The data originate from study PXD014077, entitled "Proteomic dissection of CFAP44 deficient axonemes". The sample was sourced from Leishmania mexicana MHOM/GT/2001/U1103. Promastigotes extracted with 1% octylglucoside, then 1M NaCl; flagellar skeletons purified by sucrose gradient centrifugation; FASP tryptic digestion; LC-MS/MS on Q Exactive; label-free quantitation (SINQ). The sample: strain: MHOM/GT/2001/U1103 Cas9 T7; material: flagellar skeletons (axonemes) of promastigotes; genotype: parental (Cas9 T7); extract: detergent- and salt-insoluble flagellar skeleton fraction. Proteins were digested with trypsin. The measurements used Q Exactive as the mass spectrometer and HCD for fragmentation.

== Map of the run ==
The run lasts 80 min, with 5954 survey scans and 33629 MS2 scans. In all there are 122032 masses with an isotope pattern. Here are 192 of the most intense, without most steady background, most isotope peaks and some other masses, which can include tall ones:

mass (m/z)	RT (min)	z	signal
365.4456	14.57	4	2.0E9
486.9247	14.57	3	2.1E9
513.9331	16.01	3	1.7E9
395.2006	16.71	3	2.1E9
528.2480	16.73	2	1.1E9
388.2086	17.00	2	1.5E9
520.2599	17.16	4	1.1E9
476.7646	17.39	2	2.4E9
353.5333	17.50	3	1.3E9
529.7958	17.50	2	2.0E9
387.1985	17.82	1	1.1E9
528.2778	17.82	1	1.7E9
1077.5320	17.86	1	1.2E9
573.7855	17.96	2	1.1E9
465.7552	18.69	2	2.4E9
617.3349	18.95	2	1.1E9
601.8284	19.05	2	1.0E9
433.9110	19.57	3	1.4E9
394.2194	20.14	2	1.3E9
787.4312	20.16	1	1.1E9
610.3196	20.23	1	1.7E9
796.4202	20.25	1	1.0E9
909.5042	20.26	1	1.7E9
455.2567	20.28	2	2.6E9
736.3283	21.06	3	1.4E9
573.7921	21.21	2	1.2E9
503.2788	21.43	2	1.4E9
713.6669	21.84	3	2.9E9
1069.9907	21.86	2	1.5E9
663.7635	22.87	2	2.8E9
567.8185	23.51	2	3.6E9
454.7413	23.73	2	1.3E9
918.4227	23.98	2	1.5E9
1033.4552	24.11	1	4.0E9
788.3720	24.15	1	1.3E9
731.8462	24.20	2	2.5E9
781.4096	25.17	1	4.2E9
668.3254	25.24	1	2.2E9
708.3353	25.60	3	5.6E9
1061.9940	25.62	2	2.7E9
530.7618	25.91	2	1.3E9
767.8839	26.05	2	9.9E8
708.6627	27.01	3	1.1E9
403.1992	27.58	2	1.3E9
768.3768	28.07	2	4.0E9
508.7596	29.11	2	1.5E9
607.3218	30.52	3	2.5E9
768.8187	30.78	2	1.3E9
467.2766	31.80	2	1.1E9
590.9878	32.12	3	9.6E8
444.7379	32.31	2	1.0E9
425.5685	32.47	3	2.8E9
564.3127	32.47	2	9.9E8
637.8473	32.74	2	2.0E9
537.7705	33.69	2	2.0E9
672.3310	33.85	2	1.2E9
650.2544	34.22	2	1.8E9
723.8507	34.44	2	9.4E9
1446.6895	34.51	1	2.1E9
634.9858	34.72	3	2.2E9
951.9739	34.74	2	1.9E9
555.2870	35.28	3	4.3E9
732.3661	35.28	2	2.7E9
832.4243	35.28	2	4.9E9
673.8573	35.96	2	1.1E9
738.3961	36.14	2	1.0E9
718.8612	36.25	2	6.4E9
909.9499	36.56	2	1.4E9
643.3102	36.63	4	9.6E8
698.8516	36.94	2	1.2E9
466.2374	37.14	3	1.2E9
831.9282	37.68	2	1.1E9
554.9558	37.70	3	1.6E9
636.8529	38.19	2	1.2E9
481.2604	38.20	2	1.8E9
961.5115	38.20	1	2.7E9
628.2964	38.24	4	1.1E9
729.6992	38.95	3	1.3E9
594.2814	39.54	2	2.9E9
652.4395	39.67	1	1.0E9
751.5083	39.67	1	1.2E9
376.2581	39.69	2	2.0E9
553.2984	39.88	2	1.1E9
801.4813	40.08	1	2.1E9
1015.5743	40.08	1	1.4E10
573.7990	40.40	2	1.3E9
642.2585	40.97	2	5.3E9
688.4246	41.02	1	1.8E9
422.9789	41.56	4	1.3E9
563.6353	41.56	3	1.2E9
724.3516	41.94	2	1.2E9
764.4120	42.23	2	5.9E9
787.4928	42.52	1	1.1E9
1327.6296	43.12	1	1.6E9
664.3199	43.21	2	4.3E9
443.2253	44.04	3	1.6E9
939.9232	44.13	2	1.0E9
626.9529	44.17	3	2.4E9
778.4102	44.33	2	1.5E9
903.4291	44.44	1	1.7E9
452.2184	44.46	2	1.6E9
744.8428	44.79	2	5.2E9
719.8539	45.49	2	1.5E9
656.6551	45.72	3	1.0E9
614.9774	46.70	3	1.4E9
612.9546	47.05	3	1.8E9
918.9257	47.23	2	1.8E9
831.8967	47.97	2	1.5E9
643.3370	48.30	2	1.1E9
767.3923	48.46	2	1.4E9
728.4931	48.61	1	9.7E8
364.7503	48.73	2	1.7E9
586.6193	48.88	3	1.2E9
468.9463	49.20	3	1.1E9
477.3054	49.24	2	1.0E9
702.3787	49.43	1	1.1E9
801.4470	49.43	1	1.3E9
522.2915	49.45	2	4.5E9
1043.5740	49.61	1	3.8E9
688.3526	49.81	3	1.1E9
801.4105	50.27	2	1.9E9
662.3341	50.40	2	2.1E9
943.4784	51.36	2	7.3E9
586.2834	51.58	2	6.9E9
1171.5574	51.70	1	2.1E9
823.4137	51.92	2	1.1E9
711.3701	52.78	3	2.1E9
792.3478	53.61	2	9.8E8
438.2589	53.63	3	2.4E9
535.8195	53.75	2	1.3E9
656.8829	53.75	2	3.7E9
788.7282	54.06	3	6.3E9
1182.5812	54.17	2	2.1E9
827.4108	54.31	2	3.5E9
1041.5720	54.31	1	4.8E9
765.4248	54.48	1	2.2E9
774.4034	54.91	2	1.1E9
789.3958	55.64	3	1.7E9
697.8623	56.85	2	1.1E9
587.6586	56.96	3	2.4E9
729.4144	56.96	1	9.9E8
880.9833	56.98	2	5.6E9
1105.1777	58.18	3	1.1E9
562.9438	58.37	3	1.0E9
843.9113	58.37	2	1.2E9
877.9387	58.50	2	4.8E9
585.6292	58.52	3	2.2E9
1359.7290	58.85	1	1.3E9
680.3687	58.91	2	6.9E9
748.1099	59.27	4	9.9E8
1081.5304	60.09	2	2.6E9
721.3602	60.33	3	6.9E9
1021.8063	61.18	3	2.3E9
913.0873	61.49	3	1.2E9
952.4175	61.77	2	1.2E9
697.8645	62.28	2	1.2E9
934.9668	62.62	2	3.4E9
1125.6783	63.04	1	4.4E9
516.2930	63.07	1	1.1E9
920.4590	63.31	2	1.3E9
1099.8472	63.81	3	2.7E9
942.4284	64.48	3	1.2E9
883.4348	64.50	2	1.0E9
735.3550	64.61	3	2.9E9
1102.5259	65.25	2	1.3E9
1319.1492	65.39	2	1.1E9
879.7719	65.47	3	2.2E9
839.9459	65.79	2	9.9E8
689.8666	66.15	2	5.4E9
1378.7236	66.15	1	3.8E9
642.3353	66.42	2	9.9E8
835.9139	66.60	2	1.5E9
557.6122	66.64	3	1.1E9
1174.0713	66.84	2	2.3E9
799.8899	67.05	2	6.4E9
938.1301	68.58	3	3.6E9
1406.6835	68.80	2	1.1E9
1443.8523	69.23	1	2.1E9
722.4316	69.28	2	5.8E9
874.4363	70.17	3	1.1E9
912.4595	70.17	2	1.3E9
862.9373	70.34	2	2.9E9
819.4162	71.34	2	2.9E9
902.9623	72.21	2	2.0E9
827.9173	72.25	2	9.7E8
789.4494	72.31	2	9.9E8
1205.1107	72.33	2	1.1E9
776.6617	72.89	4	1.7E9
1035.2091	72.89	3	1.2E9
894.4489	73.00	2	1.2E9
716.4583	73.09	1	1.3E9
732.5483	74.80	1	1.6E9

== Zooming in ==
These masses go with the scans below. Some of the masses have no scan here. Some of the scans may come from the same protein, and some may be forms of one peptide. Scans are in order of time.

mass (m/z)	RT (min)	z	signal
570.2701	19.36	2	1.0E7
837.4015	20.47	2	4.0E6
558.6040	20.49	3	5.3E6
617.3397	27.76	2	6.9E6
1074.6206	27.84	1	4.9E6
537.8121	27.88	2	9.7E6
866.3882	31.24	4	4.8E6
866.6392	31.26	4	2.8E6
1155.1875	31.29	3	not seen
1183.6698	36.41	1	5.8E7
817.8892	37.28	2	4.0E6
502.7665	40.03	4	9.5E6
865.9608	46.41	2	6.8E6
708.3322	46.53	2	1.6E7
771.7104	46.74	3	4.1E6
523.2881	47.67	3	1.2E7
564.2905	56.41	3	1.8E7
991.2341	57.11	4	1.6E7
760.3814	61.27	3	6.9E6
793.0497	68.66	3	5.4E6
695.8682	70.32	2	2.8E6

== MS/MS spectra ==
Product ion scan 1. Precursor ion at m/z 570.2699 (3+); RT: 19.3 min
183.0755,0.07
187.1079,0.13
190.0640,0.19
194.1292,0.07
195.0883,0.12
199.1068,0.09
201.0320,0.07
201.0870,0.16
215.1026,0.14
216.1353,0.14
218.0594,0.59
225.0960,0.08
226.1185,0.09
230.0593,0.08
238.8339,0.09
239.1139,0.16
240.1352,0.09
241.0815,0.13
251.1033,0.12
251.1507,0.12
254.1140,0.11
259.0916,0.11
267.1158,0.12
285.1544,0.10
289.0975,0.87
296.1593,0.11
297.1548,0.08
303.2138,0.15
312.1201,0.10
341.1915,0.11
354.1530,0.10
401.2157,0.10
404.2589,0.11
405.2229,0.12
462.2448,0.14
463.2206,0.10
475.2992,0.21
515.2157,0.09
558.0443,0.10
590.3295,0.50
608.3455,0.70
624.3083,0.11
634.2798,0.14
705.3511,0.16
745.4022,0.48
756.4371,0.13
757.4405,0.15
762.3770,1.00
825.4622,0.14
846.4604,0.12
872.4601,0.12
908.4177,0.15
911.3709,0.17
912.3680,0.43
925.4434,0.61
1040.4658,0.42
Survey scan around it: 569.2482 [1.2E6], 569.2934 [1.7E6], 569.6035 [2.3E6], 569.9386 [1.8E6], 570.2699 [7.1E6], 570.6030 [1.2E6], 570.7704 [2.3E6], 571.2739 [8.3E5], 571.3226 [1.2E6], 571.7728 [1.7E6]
Rank 1: C[Carbamidomethyl]GAEEAATATHGPLGHK via the M+2 peak
Reliability: 0.85
Ions assigned:
  289.0975 b3
  608.3455 y6
  218.0594 b2
  745.4022 y7
  190.0640 a2
  846.4604 y8
  405.2229 int HGPL
  341.1915 y3

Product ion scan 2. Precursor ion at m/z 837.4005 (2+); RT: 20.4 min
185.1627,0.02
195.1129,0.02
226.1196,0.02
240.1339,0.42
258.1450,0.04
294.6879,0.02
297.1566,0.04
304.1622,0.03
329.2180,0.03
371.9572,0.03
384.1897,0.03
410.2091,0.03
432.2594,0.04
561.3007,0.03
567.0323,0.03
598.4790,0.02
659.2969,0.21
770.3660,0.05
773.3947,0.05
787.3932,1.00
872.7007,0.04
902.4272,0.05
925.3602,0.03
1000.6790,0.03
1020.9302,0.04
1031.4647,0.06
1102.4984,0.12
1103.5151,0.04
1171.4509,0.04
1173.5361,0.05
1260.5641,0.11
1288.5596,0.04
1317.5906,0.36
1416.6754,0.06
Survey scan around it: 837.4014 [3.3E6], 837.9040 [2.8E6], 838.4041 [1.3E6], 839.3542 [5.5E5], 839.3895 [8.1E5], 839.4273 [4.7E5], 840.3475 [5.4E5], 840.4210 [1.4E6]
Rank 1: GTVVGSAAEDPEEERK
Reliability: 0.99
Ions assigned:
  787.3932 y6
  240.1339 b3-18
  1317.5906 y12
  659.2969 y12(2+)
  1102.4984 y9
  1260.5641 y11
  1031.4647 y8
  1416.6754 y13
  902.4272 y7
  770.3660 y6-17
  1173.5361 y10
  258.1450 b3
  432.2594 y3
  561.3007 y4

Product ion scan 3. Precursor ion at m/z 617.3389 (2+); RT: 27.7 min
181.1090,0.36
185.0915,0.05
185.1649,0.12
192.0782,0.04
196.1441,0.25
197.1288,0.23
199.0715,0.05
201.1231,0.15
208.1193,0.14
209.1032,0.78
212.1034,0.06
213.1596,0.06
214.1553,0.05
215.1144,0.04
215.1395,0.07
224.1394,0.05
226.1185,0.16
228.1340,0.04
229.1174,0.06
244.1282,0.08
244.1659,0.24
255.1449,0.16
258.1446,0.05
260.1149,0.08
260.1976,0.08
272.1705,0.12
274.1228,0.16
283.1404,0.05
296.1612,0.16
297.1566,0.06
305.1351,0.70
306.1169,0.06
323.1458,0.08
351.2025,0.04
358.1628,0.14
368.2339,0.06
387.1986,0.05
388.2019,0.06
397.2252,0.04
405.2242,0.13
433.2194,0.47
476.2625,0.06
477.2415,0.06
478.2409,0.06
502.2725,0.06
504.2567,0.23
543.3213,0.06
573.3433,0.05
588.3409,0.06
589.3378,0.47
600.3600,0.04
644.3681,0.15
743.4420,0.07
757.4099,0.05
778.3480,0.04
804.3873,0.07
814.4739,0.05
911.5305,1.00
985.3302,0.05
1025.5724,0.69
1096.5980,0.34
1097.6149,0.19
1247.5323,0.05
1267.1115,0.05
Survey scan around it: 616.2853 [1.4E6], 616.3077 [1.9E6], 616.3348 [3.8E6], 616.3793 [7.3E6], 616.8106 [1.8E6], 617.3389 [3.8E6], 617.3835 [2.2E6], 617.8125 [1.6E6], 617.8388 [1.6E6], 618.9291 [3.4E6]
Rank 1: HANPAVTASLPR
Reliability: 0.99
Ions assigned:
  911.5305 y9
  209.1032 b2
  305.1351 b3-18
  1025.5724 y10
  181.1090 a2
  1096.5980 y11
  255.1449 y2-17
  201.1231 int VT
  644.3681 y6
  272.1705 y2
  323.1458 b3
  743.4420 y7
  543.3213 y5
  212.1034 int NP
  368.2339 y3-17
  306.1169 b3-17
  283.1404 int ANP
  814.4739 y8

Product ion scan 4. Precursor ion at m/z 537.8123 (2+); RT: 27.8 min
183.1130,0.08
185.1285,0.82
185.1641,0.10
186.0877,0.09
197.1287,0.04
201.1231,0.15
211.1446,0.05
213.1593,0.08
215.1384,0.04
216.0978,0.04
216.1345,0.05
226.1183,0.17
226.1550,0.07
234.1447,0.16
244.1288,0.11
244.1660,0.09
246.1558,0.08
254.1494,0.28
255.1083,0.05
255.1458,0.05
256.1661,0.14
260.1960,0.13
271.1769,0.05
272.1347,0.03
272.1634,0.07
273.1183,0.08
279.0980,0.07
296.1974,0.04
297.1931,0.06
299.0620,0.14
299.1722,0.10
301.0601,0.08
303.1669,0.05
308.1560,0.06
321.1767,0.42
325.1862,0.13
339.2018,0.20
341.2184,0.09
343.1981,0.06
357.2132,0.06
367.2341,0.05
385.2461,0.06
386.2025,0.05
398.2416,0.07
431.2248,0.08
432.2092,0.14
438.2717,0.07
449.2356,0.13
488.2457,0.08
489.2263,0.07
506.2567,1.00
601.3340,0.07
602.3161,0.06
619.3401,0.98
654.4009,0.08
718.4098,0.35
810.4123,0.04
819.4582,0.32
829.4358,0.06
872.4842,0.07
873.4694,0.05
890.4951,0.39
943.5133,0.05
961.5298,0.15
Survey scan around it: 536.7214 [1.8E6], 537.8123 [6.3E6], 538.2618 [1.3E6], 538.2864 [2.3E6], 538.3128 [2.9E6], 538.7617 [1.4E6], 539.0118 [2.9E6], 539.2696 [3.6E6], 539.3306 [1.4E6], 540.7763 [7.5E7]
Rank 1: LAATVIGQSSK
Reliability: 0.99
Ions assigned:
  506.2567 y5
  619.3401 y6
  185.1285 b2
  321.1767 y3
  890.4951 y9
  718.4098 y7
  819.4582 y8
  339.2018 b4-18
  226.1183 int AAT-18
  234.1447 y2
  961.5298 y10
  201.1231 int TV
  432.2092 y4-17
  256.1661 b3
  449.2356 y4
  244.1288 int AAT
  185.1641 int VI-28
  299.1722 int IGQ
  186.0877 int GQ
  431.2248 y4-18
  183.1130 int TV-18
  488.2457 y5-18
  213.1593 int VI
  273.1183 int GQS
  872.4842 y9-18
  398.2416 int VIGQ
  489.2263 y5-17
  601.3340 y6-18
  438.2717 b5-18
  357.2132 b4
  385.2461 int ATVI
  343.1981 int AATV
  602.3161 y6-17
  303.1669 y3-18
  255.1083 int GQS-18
  873.4694 y9-17
  386.2025 int IGQS
  943.5133 y10-18
  216.1345 y2-18
  216.0978 int QS

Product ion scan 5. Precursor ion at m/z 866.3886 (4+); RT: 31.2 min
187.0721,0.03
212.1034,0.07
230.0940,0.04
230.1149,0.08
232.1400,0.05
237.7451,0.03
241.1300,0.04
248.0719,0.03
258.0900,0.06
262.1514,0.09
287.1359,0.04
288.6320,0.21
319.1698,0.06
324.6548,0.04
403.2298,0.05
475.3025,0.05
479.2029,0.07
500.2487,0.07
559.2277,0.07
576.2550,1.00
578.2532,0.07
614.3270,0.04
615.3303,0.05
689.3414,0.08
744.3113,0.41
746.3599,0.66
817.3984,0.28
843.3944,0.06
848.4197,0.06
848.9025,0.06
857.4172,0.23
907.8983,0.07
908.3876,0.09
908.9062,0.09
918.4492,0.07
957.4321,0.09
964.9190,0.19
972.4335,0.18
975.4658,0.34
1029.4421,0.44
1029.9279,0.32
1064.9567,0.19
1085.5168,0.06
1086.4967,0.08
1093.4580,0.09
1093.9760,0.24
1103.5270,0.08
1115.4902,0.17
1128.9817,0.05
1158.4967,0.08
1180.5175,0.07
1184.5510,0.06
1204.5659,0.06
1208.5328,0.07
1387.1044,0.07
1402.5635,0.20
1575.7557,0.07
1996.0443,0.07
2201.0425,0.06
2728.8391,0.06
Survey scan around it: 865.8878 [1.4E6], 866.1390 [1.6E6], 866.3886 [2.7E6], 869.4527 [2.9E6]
Rank 1: LRDDEDVEGEEDGRGAANEAGATGAGTAGIPC[Carbamidomethyl]SGR via the M+2 peak
Reliability: 0.99
Ions assigned:
  576.2550 y5
  746.3599 y7
  1029.4421 b9
  744.3113 b6
  975.4658 y10
  817.3984 y8
  288.6320 y5(2+)
  1402.5635 b12
  1064.9567 b20(2+)
  964.9190 b18(2+)
  972.4335 b8
  1093.4580 b21(2+)
  1103.5270 y12
  689.3414 y6
  1158.4967 b10
  1086.4967 y12-17
  230.1149 int GAT
  559.2277 y5-17
  479.2029 y4
  500.2487 b4
  212.1034 int GAT-18
  918.4492 y9
  907.8983 b17(2+)
  258.0900 int PC[Carbamidomethyl]
  1204.5659 y13
  319.1698 y3
  1085.5168 y12-18
  843.3944 b7
  1128.9817 b22(2+)
  232.1400 y2
  230.0940 int PC[Carbamidomethyl]-28
  287.1359 int GATG
  187.0721 int EG
  248.0719 int C[Carbamidomethyl]S

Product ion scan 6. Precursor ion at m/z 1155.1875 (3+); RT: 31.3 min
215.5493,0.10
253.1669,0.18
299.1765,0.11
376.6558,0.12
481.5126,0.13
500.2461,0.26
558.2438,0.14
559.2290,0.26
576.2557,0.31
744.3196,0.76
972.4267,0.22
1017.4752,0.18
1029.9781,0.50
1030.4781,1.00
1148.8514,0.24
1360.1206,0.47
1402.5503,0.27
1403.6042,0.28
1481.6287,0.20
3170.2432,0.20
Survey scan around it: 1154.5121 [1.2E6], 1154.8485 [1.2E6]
Rank 1: LRDDEDVEGEEDGRGAANEAGATGAGTAGIPC[Carbamidomethyl]SGR via the M+3 peak
Reliability: 0.50
Could also be: LRDDEDVEGEEDGRGAAN[Deamidated]EAGATGAGTAGIPC[Carbamidomethyl]SGR via the M+2 peak (0.10)
The extra dalton could be deamidation or an isotope peak.
Ions assigned for the first candidate:
  1030.4781 y23(2+) isotope
  744.3196 b6
  1029.9781 y23(2+)
  576.2557 y5
  1402.5503 b12
  559.2290 y5-17
  500.2461 b4
  972.4267 b8
  253.1669 b2-17
  558.2438 y5-18

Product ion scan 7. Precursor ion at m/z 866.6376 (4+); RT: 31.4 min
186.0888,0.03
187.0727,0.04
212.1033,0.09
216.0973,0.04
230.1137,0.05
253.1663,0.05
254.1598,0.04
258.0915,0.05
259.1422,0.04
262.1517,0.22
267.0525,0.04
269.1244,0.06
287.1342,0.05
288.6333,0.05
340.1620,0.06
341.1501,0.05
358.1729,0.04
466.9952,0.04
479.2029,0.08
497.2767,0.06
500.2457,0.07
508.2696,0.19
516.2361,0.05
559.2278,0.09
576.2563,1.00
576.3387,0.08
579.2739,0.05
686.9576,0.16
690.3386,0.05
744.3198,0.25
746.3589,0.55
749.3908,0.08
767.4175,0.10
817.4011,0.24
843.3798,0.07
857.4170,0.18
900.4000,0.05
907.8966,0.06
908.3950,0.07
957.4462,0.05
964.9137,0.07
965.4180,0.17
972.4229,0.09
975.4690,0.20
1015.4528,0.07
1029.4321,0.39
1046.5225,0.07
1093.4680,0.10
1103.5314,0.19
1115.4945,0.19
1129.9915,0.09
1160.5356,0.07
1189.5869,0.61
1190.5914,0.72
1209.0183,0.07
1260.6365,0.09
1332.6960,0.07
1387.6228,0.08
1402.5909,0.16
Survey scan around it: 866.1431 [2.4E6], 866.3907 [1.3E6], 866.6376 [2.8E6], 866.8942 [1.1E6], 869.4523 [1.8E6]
Rank 1: LRDDEDVEGEEDGRGAANEAGATGAGTAGIPC[Carbamidomethyl]SGR via the M+3 peak
Reliability: 0.85
Ions assigned:
  576.2563 y5
  746.3589 y7
  1029.4321 b9
  744.3198 b6
  817.4011 y8
  975.4690 y10
  1103.5314 y12
  965.4180 b18(2+) isotope
  1093.4680 b21(2+)
  972.4229 b8
  212.1033 int GAT-18
  559.2278 y5-17
  479.2029 y4
  908.3950 b17(2+) isotope
  964.9137 b18(2+)
  843.3798 b7
  500.2457 b4
  1046.5225 y11
  907.8966 b17(2+)
  287.1342 int GATG
  957.4462 y10-18
  230.1137 int GAT
  253.1663 b2-17
  288.6333 y5(2+)
  258.0915 int PC[Carbamidomethyl]
  187.0727 int EG
  186.0888 int AN

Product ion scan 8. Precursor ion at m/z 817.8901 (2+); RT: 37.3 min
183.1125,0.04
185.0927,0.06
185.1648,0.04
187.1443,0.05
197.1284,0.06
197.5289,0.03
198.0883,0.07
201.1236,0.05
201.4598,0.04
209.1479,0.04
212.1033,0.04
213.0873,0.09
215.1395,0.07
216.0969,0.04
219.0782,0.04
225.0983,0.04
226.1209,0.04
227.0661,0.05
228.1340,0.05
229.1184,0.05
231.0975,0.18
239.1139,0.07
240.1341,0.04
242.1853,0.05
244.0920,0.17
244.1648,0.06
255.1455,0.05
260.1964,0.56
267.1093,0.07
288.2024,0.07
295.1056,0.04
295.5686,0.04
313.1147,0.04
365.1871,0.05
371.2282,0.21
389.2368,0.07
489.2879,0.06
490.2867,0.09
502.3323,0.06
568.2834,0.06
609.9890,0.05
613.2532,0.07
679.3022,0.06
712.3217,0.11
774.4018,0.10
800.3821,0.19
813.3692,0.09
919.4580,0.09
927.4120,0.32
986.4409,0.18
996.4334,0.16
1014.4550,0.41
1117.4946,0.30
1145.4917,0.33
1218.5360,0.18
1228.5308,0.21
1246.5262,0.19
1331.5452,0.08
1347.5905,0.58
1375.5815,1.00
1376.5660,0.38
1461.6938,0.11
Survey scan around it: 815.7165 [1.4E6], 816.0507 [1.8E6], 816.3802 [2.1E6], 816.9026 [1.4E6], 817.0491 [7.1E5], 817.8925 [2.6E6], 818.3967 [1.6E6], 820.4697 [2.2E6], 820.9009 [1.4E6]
Rank 1: [Gln->pyro-Glu]-QTEDRVTNSMTELK
Reliability: 0.99
Ions assigned:
  1375.5815 b12
  260.1964 y2
  1014.4550 b9
  1145.4917 b10
  927.4120 b8
  1117.4946 a10
  1228.5308 b11-18
  371.2282 y3-18
  1246.5262 b11
  1218.5360 a11
  231.0975 int TE
  996.4334 b9-18
  712.3217 b6
  213.0873 b2
  490.2867 y4
  813.3692 b7
  613.2532 b5
  198.0883 int TN-18
  389.2368 y3
  185.0927 a2
  201.1236 int VT
  242.1853 y2-18
  183.1125 int VT-18
  216.0969 int TN
  219.0782 int SM

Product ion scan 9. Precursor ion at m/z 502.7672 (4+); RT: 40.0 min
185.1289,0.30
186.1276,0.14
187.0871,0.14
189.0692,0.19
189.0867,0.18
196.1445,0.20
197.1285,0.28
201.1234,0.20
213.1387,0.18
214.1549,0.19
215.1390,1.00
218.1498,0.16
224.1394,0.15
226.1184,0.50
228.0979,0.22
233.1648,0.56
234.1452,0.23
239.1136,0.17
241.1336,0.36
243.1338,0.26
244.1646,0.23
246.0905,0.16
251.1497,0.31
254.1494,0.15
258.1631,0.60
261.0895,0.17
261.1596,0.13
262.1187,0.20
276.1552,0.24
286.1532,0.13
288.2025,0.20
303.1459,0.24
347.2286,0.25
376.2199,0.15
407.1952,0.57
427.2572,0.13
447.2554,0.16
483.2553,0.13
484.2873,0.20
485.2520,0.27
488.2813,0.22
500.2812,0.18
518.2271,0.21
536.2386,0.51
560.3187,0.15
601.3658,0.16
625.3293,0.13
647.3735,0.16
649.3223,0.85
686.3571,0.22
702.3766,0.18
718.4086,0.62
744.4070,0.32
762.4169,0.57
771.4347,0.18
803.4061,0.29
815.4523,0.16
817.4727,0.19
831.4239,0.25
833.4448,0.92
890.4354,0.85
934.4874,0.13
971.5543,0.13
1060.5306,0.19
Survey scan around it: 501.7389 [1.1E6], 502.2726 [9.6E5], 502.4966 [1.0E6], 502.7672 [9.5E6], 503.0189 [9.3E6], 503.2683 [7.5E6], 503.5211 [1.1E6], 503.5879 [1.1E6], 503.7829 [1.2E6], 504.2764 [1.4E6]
Rank 1: AISTGLNENHSLSSLHLSK
Reliability: 0.90
Ions assigned:
  185.1289 b2
  831.4239 b16(2+)
  347.2286 y3
  234.1452 y2
  244.1646 a3
  484.2873 y4
  771.4347 y7
  254.1494 b3-18
  971.5543 y9
Probably co-isolated: WVASLASAAK/2 at m/z 502.28, with y2 218.1498, b2 286.1532, y4 376.2199, y5 447.2554, y7 647.3735, y8 718.4086

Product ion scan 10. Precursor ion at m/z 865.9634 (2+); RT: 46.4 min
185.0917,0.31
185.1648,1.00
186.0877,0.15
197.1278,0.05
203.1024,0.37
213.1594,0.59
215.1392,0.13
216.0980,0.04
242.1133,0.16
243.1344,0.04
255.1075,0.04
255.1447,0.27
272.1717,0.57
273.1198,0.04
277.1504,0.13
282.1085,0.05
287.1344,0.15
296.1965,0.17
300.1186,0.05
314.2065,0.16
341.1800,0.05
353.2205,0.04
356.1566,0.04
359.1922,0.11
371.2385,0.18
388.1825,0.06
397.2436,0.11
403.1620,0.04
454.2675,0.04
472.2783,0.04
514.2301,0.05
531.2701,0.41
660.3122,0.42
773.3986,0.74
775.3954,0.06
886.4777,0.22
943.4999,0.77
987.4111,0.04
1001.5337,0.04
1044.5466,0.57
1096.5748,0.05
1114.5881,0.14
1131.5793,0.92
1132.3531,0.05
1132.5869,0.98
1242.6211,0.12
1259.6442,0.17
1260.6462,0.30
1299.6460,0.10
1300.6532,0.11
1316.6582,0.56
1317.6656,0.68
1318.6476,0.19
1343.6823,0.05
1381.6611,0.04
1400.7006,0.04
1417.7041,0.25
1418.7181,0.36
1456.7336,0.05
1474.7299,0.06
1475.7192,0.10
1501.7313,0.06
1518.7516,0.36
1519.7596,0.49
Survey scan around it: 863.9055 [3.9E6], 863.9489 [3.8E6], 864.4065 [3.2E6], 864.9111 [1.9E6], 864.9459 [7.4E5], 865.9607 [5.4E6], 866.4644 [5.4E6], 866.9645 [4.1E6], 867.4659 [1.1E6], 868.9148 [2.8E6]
Rank 1: VITTGQSTGIIEC[Carbamidomethyl]VPR
Reliability: 0.99
Ions assigned:
  185.1648 a2
  1132.5869 y10 isotope
  1131.5793 y10
  943.4999 y8
  773.3986 y6
  1317.6656 y12 isotope
  213.1594 b2
  1044.5466 y9
  272.1717 y2
  1316.6582 y12
  1519.7596 y14 isotope
  660.3122 y5
  531.2701 y4
  203.1024 int TT
  1418.7181 y13 isotope
  1518.7516 y14
  185.0917 int TT-18
  255.1447 y2-17
  1417.7041 y13
  886.4777 y7
  371.2385 y3
  296.1965 b3-18
  1259.6442 y11
  314.2065 b3
  186.0877 int GQ
  287.1344 int TGQ
  215.1392 int IT
  1242.6211 y11-17
  359.1922 int STGI
  397.2436 b4-18
  1501.7313 y14-17
  388.1825 int TTGQ
  197.1278 int VP
  454.2675 b5-18
  472.2783 b5
  255.1075 int GQS-18
  273.1198 int GQS
  403.1620 int IEC[Carbamidomethyl]
  216.0980 int QS
  243.1344 int IE

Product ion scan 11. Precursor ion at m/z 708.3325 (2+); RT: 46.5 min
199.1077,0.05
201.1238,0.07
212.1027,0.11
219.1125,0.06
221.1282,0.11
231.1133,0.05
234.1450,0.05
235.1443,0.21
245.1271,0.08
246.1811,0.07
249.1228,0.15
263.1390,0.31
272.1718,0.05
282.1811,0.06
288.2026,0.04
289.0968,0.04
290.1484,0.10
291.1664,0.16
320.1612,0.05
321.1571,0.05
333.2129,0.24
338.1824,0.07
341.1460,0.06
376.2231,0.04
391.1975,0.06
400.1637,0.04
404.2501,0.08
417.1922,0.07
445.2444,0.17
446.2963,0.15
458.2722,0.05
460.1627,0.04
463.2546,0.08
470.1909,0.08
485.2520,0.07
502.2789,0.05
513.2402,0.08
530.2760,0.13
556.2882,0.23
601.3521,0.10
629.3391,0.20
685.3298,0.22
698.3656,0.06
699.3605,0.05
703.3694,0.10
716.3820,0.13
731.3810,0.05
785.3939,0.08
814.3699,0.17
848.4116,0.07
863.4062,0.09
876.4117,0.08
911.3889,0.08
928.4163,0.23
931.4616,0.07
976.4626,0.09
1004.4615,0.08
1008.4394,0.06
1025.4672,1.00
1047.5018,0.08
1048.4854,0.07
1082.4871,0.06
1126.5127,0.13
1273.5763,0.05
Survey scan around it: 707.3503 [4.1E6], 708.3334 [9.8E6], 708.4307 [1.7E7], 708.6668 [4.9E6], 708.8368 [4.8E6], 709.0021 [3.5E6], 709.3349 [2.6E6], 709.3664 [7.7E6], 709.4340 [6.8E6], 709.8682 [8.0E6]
Rank 1: AAFTPNEEAFYR
Reliability: 0.99
Ions assigned:
  1025.4672 y8
  556.2882 y4
  928.4163 y7
  685.3298 y5
  814.3699 y6
  1126.5127 y9
  290.1484 b3
  513.2402 y8(2+)
  470.1909 int PNEE
  911.3889 y7-17
  485.2520 y3
  338.1824 y2
  341.1460 int PNE
  1008.4394 y8-17
  391.1975 b4
  320.1612 int AFT
  321.1571 y2-17
  1273.5763 y10

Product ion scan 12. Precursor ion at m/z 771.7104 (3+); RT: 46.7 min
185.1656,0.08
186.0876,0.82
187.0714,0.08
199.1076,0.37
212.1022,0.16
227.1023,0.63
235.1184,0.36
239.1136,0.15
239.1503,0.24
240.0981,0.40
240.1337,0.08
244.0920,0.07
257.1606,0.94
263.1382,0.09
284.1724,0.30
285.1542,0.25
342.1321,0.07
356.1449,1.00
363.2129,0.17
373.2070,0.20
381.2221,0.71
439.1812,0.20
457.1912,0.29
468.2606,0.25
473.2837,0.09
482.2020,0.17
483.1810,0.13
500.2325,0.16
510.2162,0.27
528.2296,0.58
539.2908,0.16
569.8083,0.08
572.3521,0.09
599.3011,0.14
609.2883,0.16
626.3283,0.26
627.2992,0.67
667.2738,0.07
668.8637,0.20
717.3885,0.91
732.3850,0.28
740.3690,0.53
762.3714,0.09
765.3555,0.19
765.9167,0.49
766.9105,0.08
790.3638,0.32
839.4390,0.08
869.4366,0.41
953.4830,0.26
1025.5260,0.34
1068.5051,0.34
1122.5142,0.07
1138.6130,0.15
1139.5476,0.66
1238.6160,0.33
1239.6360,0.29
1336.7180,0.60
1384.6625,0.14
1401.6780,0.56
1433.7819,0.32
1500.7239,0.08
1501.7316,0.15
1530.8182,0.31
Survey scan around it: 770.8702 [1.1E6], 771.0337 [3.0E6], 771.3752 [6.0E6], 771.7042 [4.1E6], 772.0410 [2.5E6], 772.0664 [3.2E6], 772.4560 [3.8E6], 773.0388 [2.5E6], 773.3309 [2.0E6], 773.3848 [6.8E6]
Rank 1: GAGVPEETAVYVADNVNSASPHK via the M+1 peak
Reliability: 0.99
Ions assigned:
  356.1449 int PEE
  257.1606 a4
  186.0876 b3
  381.2221 y3
  627.2992 int PEETAV
  1139.5476 y11
  528.2296 int PEETA
  1401.6780 y13
  740.3690 y7
  1068.5051 y10
  1238.6160 y12
  284.1724 y2
  457.1912 int PEET
  953.4830 y9
  626.3283 y6
  468.2606 y4
  285.1542 b4
  363.2129 y3-18
  539.2908 y5
  1384.6625 y13-17
  839.4390 y8
  1122.5142 y11-17

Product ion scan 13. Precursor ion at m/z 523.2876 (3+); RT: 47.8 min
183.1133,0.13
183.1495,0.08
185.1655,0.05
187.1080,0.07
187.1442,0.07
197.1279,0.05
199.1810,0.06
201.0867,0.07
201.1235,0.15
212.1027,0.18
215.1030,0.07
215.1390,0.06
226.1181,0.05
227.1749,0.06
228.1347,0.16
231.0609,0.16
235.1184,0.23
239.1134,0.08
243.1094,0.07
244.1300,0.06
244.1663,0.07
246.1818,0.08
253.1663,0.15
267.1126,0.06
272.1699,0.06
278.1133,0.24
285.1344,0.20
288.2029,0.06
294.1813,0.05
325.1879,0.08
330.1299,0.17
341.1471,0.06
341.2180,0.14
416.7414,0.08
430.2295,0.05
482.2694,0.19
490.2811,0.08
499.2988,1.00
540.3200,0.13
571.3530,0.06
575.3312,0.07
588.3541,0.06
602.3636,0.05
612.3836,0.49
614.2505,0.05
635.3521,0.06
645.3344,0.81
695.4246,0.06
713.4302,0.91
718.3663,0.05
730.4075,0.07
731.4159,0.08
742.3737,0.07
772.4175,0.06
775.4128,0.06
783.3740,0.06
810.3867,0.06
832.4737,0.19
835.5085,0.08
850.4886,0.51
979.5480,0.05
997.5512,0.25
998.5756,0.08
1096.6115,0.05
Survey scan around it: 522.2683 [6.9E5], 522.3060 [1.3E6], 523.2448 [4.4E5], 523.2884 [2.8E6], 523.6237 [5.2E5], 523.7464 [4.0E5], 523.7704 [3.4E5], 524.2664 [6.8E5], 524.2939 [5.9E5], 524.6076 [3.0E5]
Rank 1: LKDDVFHTLPNLR
Reliability: 0.90
Ions assigned:
  499.2988 y4
  713.4302 y6
  850.4886 y7
  612.3836 y5
  997.5512 y8
  285.1344 int FH
  832.4737 y7-18
  482.2694 y4-17
  212.1027 int PN
  330.1299 int DDV
  231.0609 int DD
  228.1347 int NL
  490.2811 y8-18(2+)
  416.7414 y7-18(2+)
  325.1879 int LPN
  239.1134 int HT
  215.1030 int DV
  187.1080 int DV-28
  187.1442 int TL-28
  288.2029 y2
  695.4246 y6-18
  215.1390 int TL
  244.1300 int KD
  979.5480 y8-18
  197.1279 int TL-18

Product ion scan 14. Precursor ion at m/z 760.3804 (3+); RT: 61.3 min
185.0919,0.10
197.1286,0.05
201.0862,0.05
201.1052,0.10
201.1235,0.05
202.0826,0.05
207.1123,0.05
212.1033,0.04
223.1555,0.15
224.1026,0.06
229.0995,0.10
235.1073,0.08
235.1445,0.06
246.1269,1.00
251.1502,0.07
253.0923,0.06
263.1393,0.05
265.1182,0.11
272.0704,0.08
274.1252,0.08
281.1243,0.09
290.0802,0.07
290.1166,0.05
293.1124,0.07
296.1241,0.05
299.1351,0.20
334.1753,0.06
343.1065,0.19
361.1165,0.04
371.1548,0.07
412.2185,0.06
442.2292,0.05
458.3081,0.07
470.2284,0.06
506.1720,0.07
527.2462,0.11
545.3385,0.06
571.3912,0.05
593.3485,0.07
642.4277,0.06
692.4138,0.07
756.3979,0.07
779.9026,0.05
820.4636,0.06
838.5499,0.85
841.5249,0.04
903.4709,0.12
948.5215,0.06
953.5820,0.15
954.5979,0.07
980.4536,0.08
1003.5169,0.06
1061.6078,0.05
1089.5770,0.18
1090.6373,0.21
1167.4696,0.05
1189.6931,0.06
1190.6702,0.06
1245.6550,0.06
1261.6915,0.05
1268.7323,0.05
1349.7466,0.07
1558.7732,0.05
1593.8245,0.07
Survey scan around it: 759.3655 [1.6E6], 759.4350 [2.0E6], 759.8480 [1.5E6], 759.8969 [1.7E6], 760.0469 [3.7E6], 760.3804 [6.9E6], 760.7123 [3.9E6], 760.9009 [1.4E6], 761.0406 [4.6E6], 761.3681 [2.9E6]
Rank 1: C[Carbamidomethyl]IPSN[Deamidated]IDEC[Carbamidomethyl]VHDPVALGILR
Reliability: 0.45
Could also be: C[Carbamidomethyl]IPSNIDEC[Carbamidomethyl]VHDPVALGILR via the M+1 peak (0.40)
The extra dalton could be deamidation or an isotope peak.
Ions assigned for the first candidate:
  246.1269 a2
  838.5499 y8
  1090.6373 y10
  953.5820 y9
  185.0919 int PS
  274.1252 b2
  272.0704 int EC[Carbamidomethyl]-18
  290.0802 int EC[Carbamidomethyl]
  458.3081 y4
  1349.7466 y12
  1593.8245 y14
  253.0923 int HD
  642.4277 y6
  1003.5169 y18(2+)
  1189.6931 y11
  571.3912 y5
  197.1286 int PV

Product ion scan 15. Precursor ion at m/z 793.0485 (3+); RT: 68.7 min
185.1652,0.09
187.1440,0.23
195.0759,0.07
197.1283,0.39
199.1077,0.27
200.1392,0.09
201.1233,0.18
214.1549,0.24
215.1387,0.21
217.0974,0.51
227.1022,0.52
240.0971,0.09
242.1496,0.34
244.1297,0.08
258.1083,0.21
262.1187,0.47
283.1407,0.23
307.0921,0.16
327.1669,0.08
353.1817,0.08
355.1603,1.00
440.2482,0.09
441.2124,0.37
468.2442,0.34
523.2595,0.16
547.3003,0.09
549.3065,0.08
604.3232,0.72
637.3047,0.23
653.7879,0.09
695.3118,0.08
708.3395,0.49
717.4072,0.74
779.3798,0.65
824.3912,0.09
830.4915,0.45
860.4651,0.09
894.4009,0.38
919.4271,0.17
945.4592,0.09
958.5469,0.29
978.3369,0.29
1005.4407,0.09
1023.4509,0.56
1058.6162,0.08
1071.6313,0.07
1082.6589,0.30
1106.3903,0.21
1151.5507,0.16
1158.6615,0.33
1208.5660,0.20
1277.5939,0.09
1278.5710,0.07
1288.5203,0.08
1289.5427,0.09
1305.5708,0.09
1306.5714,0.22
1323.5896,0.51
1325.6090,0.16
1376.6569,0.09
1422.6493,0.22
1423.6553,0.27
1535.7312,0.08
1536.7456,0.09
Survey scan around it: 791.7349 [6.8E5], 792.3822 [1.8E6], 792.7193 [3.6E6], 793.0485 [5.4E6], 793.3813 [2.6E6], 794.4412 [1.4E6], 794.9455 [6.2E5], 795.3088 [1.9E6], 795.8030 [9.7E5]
Rank 1: MGDDC[Carbamidomethyl]RQDQISLQLIGLMQR
Reliability: 0.90
Ions assigned:
  717.4072 y6
  604.3232 y5
  830.4915 y7
  1158.6615 y10
  958.5469 y8
  978.3369 b8
  1106.3903 b9
  547.3003 y4
  1071.6313 y9

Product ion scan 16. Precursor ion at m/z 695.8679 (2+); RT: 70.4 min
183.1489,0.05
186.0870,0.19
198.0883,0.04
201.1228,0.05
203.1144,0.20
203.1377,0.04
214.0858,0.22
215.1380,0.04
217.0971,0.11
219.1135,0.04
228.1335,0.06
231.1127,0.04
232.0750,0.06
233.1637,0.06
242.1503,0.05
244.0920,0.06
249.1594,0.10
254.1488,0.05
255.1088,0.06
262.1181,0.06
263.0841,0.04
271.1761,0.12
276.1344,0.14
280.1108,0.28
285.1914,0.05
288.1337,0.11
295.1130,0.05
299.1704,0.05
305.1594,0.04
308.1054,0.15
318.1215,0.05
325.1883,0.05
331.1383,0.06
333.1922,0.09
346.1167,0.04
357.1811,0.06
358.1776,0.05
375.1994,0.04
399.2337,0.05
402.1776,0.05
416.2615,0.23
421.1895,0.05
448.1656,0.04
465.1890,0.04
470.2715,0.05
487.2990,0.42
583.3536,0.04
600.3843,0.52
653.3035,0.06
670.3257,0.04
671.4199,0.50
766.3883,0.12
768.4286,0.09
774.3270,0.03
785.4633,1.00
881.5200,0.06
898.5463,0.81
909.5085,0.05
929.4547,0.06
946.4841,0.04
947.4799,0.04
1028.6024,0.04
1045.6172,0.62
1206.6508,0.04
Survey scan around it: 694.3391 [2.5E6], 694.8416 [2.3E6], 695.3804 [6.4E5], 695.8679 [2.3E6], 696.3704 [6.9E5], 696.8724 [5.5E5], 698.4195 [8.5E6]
Rank 1: GGAC[Carbamidomethyl]FLNALAGAIR
Reliability: 0.99
Ions assigned:
  785.4633 y8
  898.5463 y9
  1045.6172 y10
  600.3843 y6
  671.4199 y7
  487.2990 y5
  280.1108 int C[Carbamidomethyl]F-28
  416.2615 y4
  186.0870 b3
  308.1054 int C[Carbamidomethyl]F
  271.1761 y2-17
  768.4286 y8-17
  228.1335 int LN
  881.5200 y9-17
  232.0750 int AC[Carbamidomethyl]
  470.2715 y5-17
  242.1503 int LAG
  299.1704 int LNA
  399.2337 y4-17
  421.1895 int C[Carbamidomethyl]FL
  318.1215 a4
  346.1167 b4
  583.3536 y6-17
  774.3270 b8-17

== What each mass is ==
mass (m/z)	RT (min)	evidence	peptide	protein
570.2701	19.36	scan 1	C[Carbamidomethyl]GAEEAATATHGPLGHK via the M+2 peak	1-phosphatidylinositol 4-kinase (E9ALS8)
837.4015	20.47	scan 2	GTVVGSAAEDPEEERK	1-phosphatidylinositol 4-kinase (E9ALS8)
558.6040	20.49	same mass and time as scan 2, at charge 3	GTVVGSAAEDPEEERK	1-phosphatidylinositol 4-kinase (E9ALS8)
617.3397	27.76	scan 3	HANPAVTASLPR	Uncharacterized protein (E9ALE3)
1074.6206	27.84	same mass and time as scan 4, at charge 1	LAATVIGQSSK	Uncharacterized protein (E9ALE3)
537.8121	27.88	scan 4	LAATVIGQSSK	Uncharacterized protein (E9ALE3)
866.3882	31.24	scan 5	LRDDEDVEGEEDGRGAANEAGATGAGTAGIPC[Carbamidomethyl]SGR via the M+2 peak	1-phosphatidylinositol 4-kinase (E9ALS8)
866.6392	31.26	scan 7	LRDDEDVEGEEDGRGAANEAGATGAGTAGIPC[Carbamidomethyl]SGR via the M+3 peak	1-phosphatidylinositol 4-kinase (E9ALS8)
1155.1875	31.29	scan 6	LRDDEDVEGEEDGRGAANEAGATGAGTAGIPC[Carbamidomethyl]SGR via the M+3 peak (only a guess)	1-phosphatidylinositol 4-kinase (E9ALS8), if the peptide is right
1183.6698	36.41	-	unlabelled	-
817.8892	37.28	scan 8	[Gln->pyro-Glu]-QTEDRVTNSMTELK	Uncharacterized protein (E9ALE3)
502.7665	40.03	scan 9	AISTGLNENHSLSSLHLSK	Uncharacterized protein (E9ALE3)
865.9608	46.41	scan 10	VITTGQSTGIIEC[Carbamidomethyl]VPR	1-phosphatidylinositol 4-kinase (E9ALS8)
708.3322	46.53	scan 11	AAFTPNEEAFYR	1-phosphatidylinositol 4-kinase (E9ALS8)
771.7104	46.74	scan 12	GAGVPEETAVYVADNVNSASPHK via the M+1 peak	1-phosphatidylinositol 4-kinase (E9ALS8)
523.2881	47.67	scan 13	LKDDVFHTLPNLR	1-phosphatidylinositol 4-kinase (E9ALS8)
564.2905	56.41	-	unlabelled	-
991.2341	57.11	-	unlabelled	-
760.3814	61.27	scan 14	C[Carbamidomethyl]IPSN[Deamidated]IDEC[Carbamidomethyl]VHDPVALGILR (uncertain)	1-phosphatidylinositol 4-kinase (E9ALS8)
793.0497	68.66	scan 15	MGDDC[Carbamidomethyl]RQDQISLQLIGLMQR	1-phosphatidylinositol 4-kinase (E9ALS8)
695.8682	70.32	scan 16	GGAC[Carbamidomethyl]FLNALAGAIR	Uncharacterized protein (E9ALE3)

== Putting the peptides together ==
- Scans 1, 2, 5, 7, 10, 11, 12, 13, 14 and 15: 9 peptides of 1-phosphatidylinositol 4-kinase (LMXM_08_29_1450, E9ALS8). These scans cover residues 285-319, 372-391, 859-875, 898-913, 1821-1843, 2252-2263, 2295-2307, 2390-2409 and 2425-2440 of its 2659 residues. Scan 6 may belong here too.
- Scans 3, 4, 8, 9 and 16: 5 peptides of Uncharacterized protein (LMXM_08_29_2810, E9ALE3). These scans cover residues 20-42, 335-348, 398-416 and 634-647 of its 739 residues.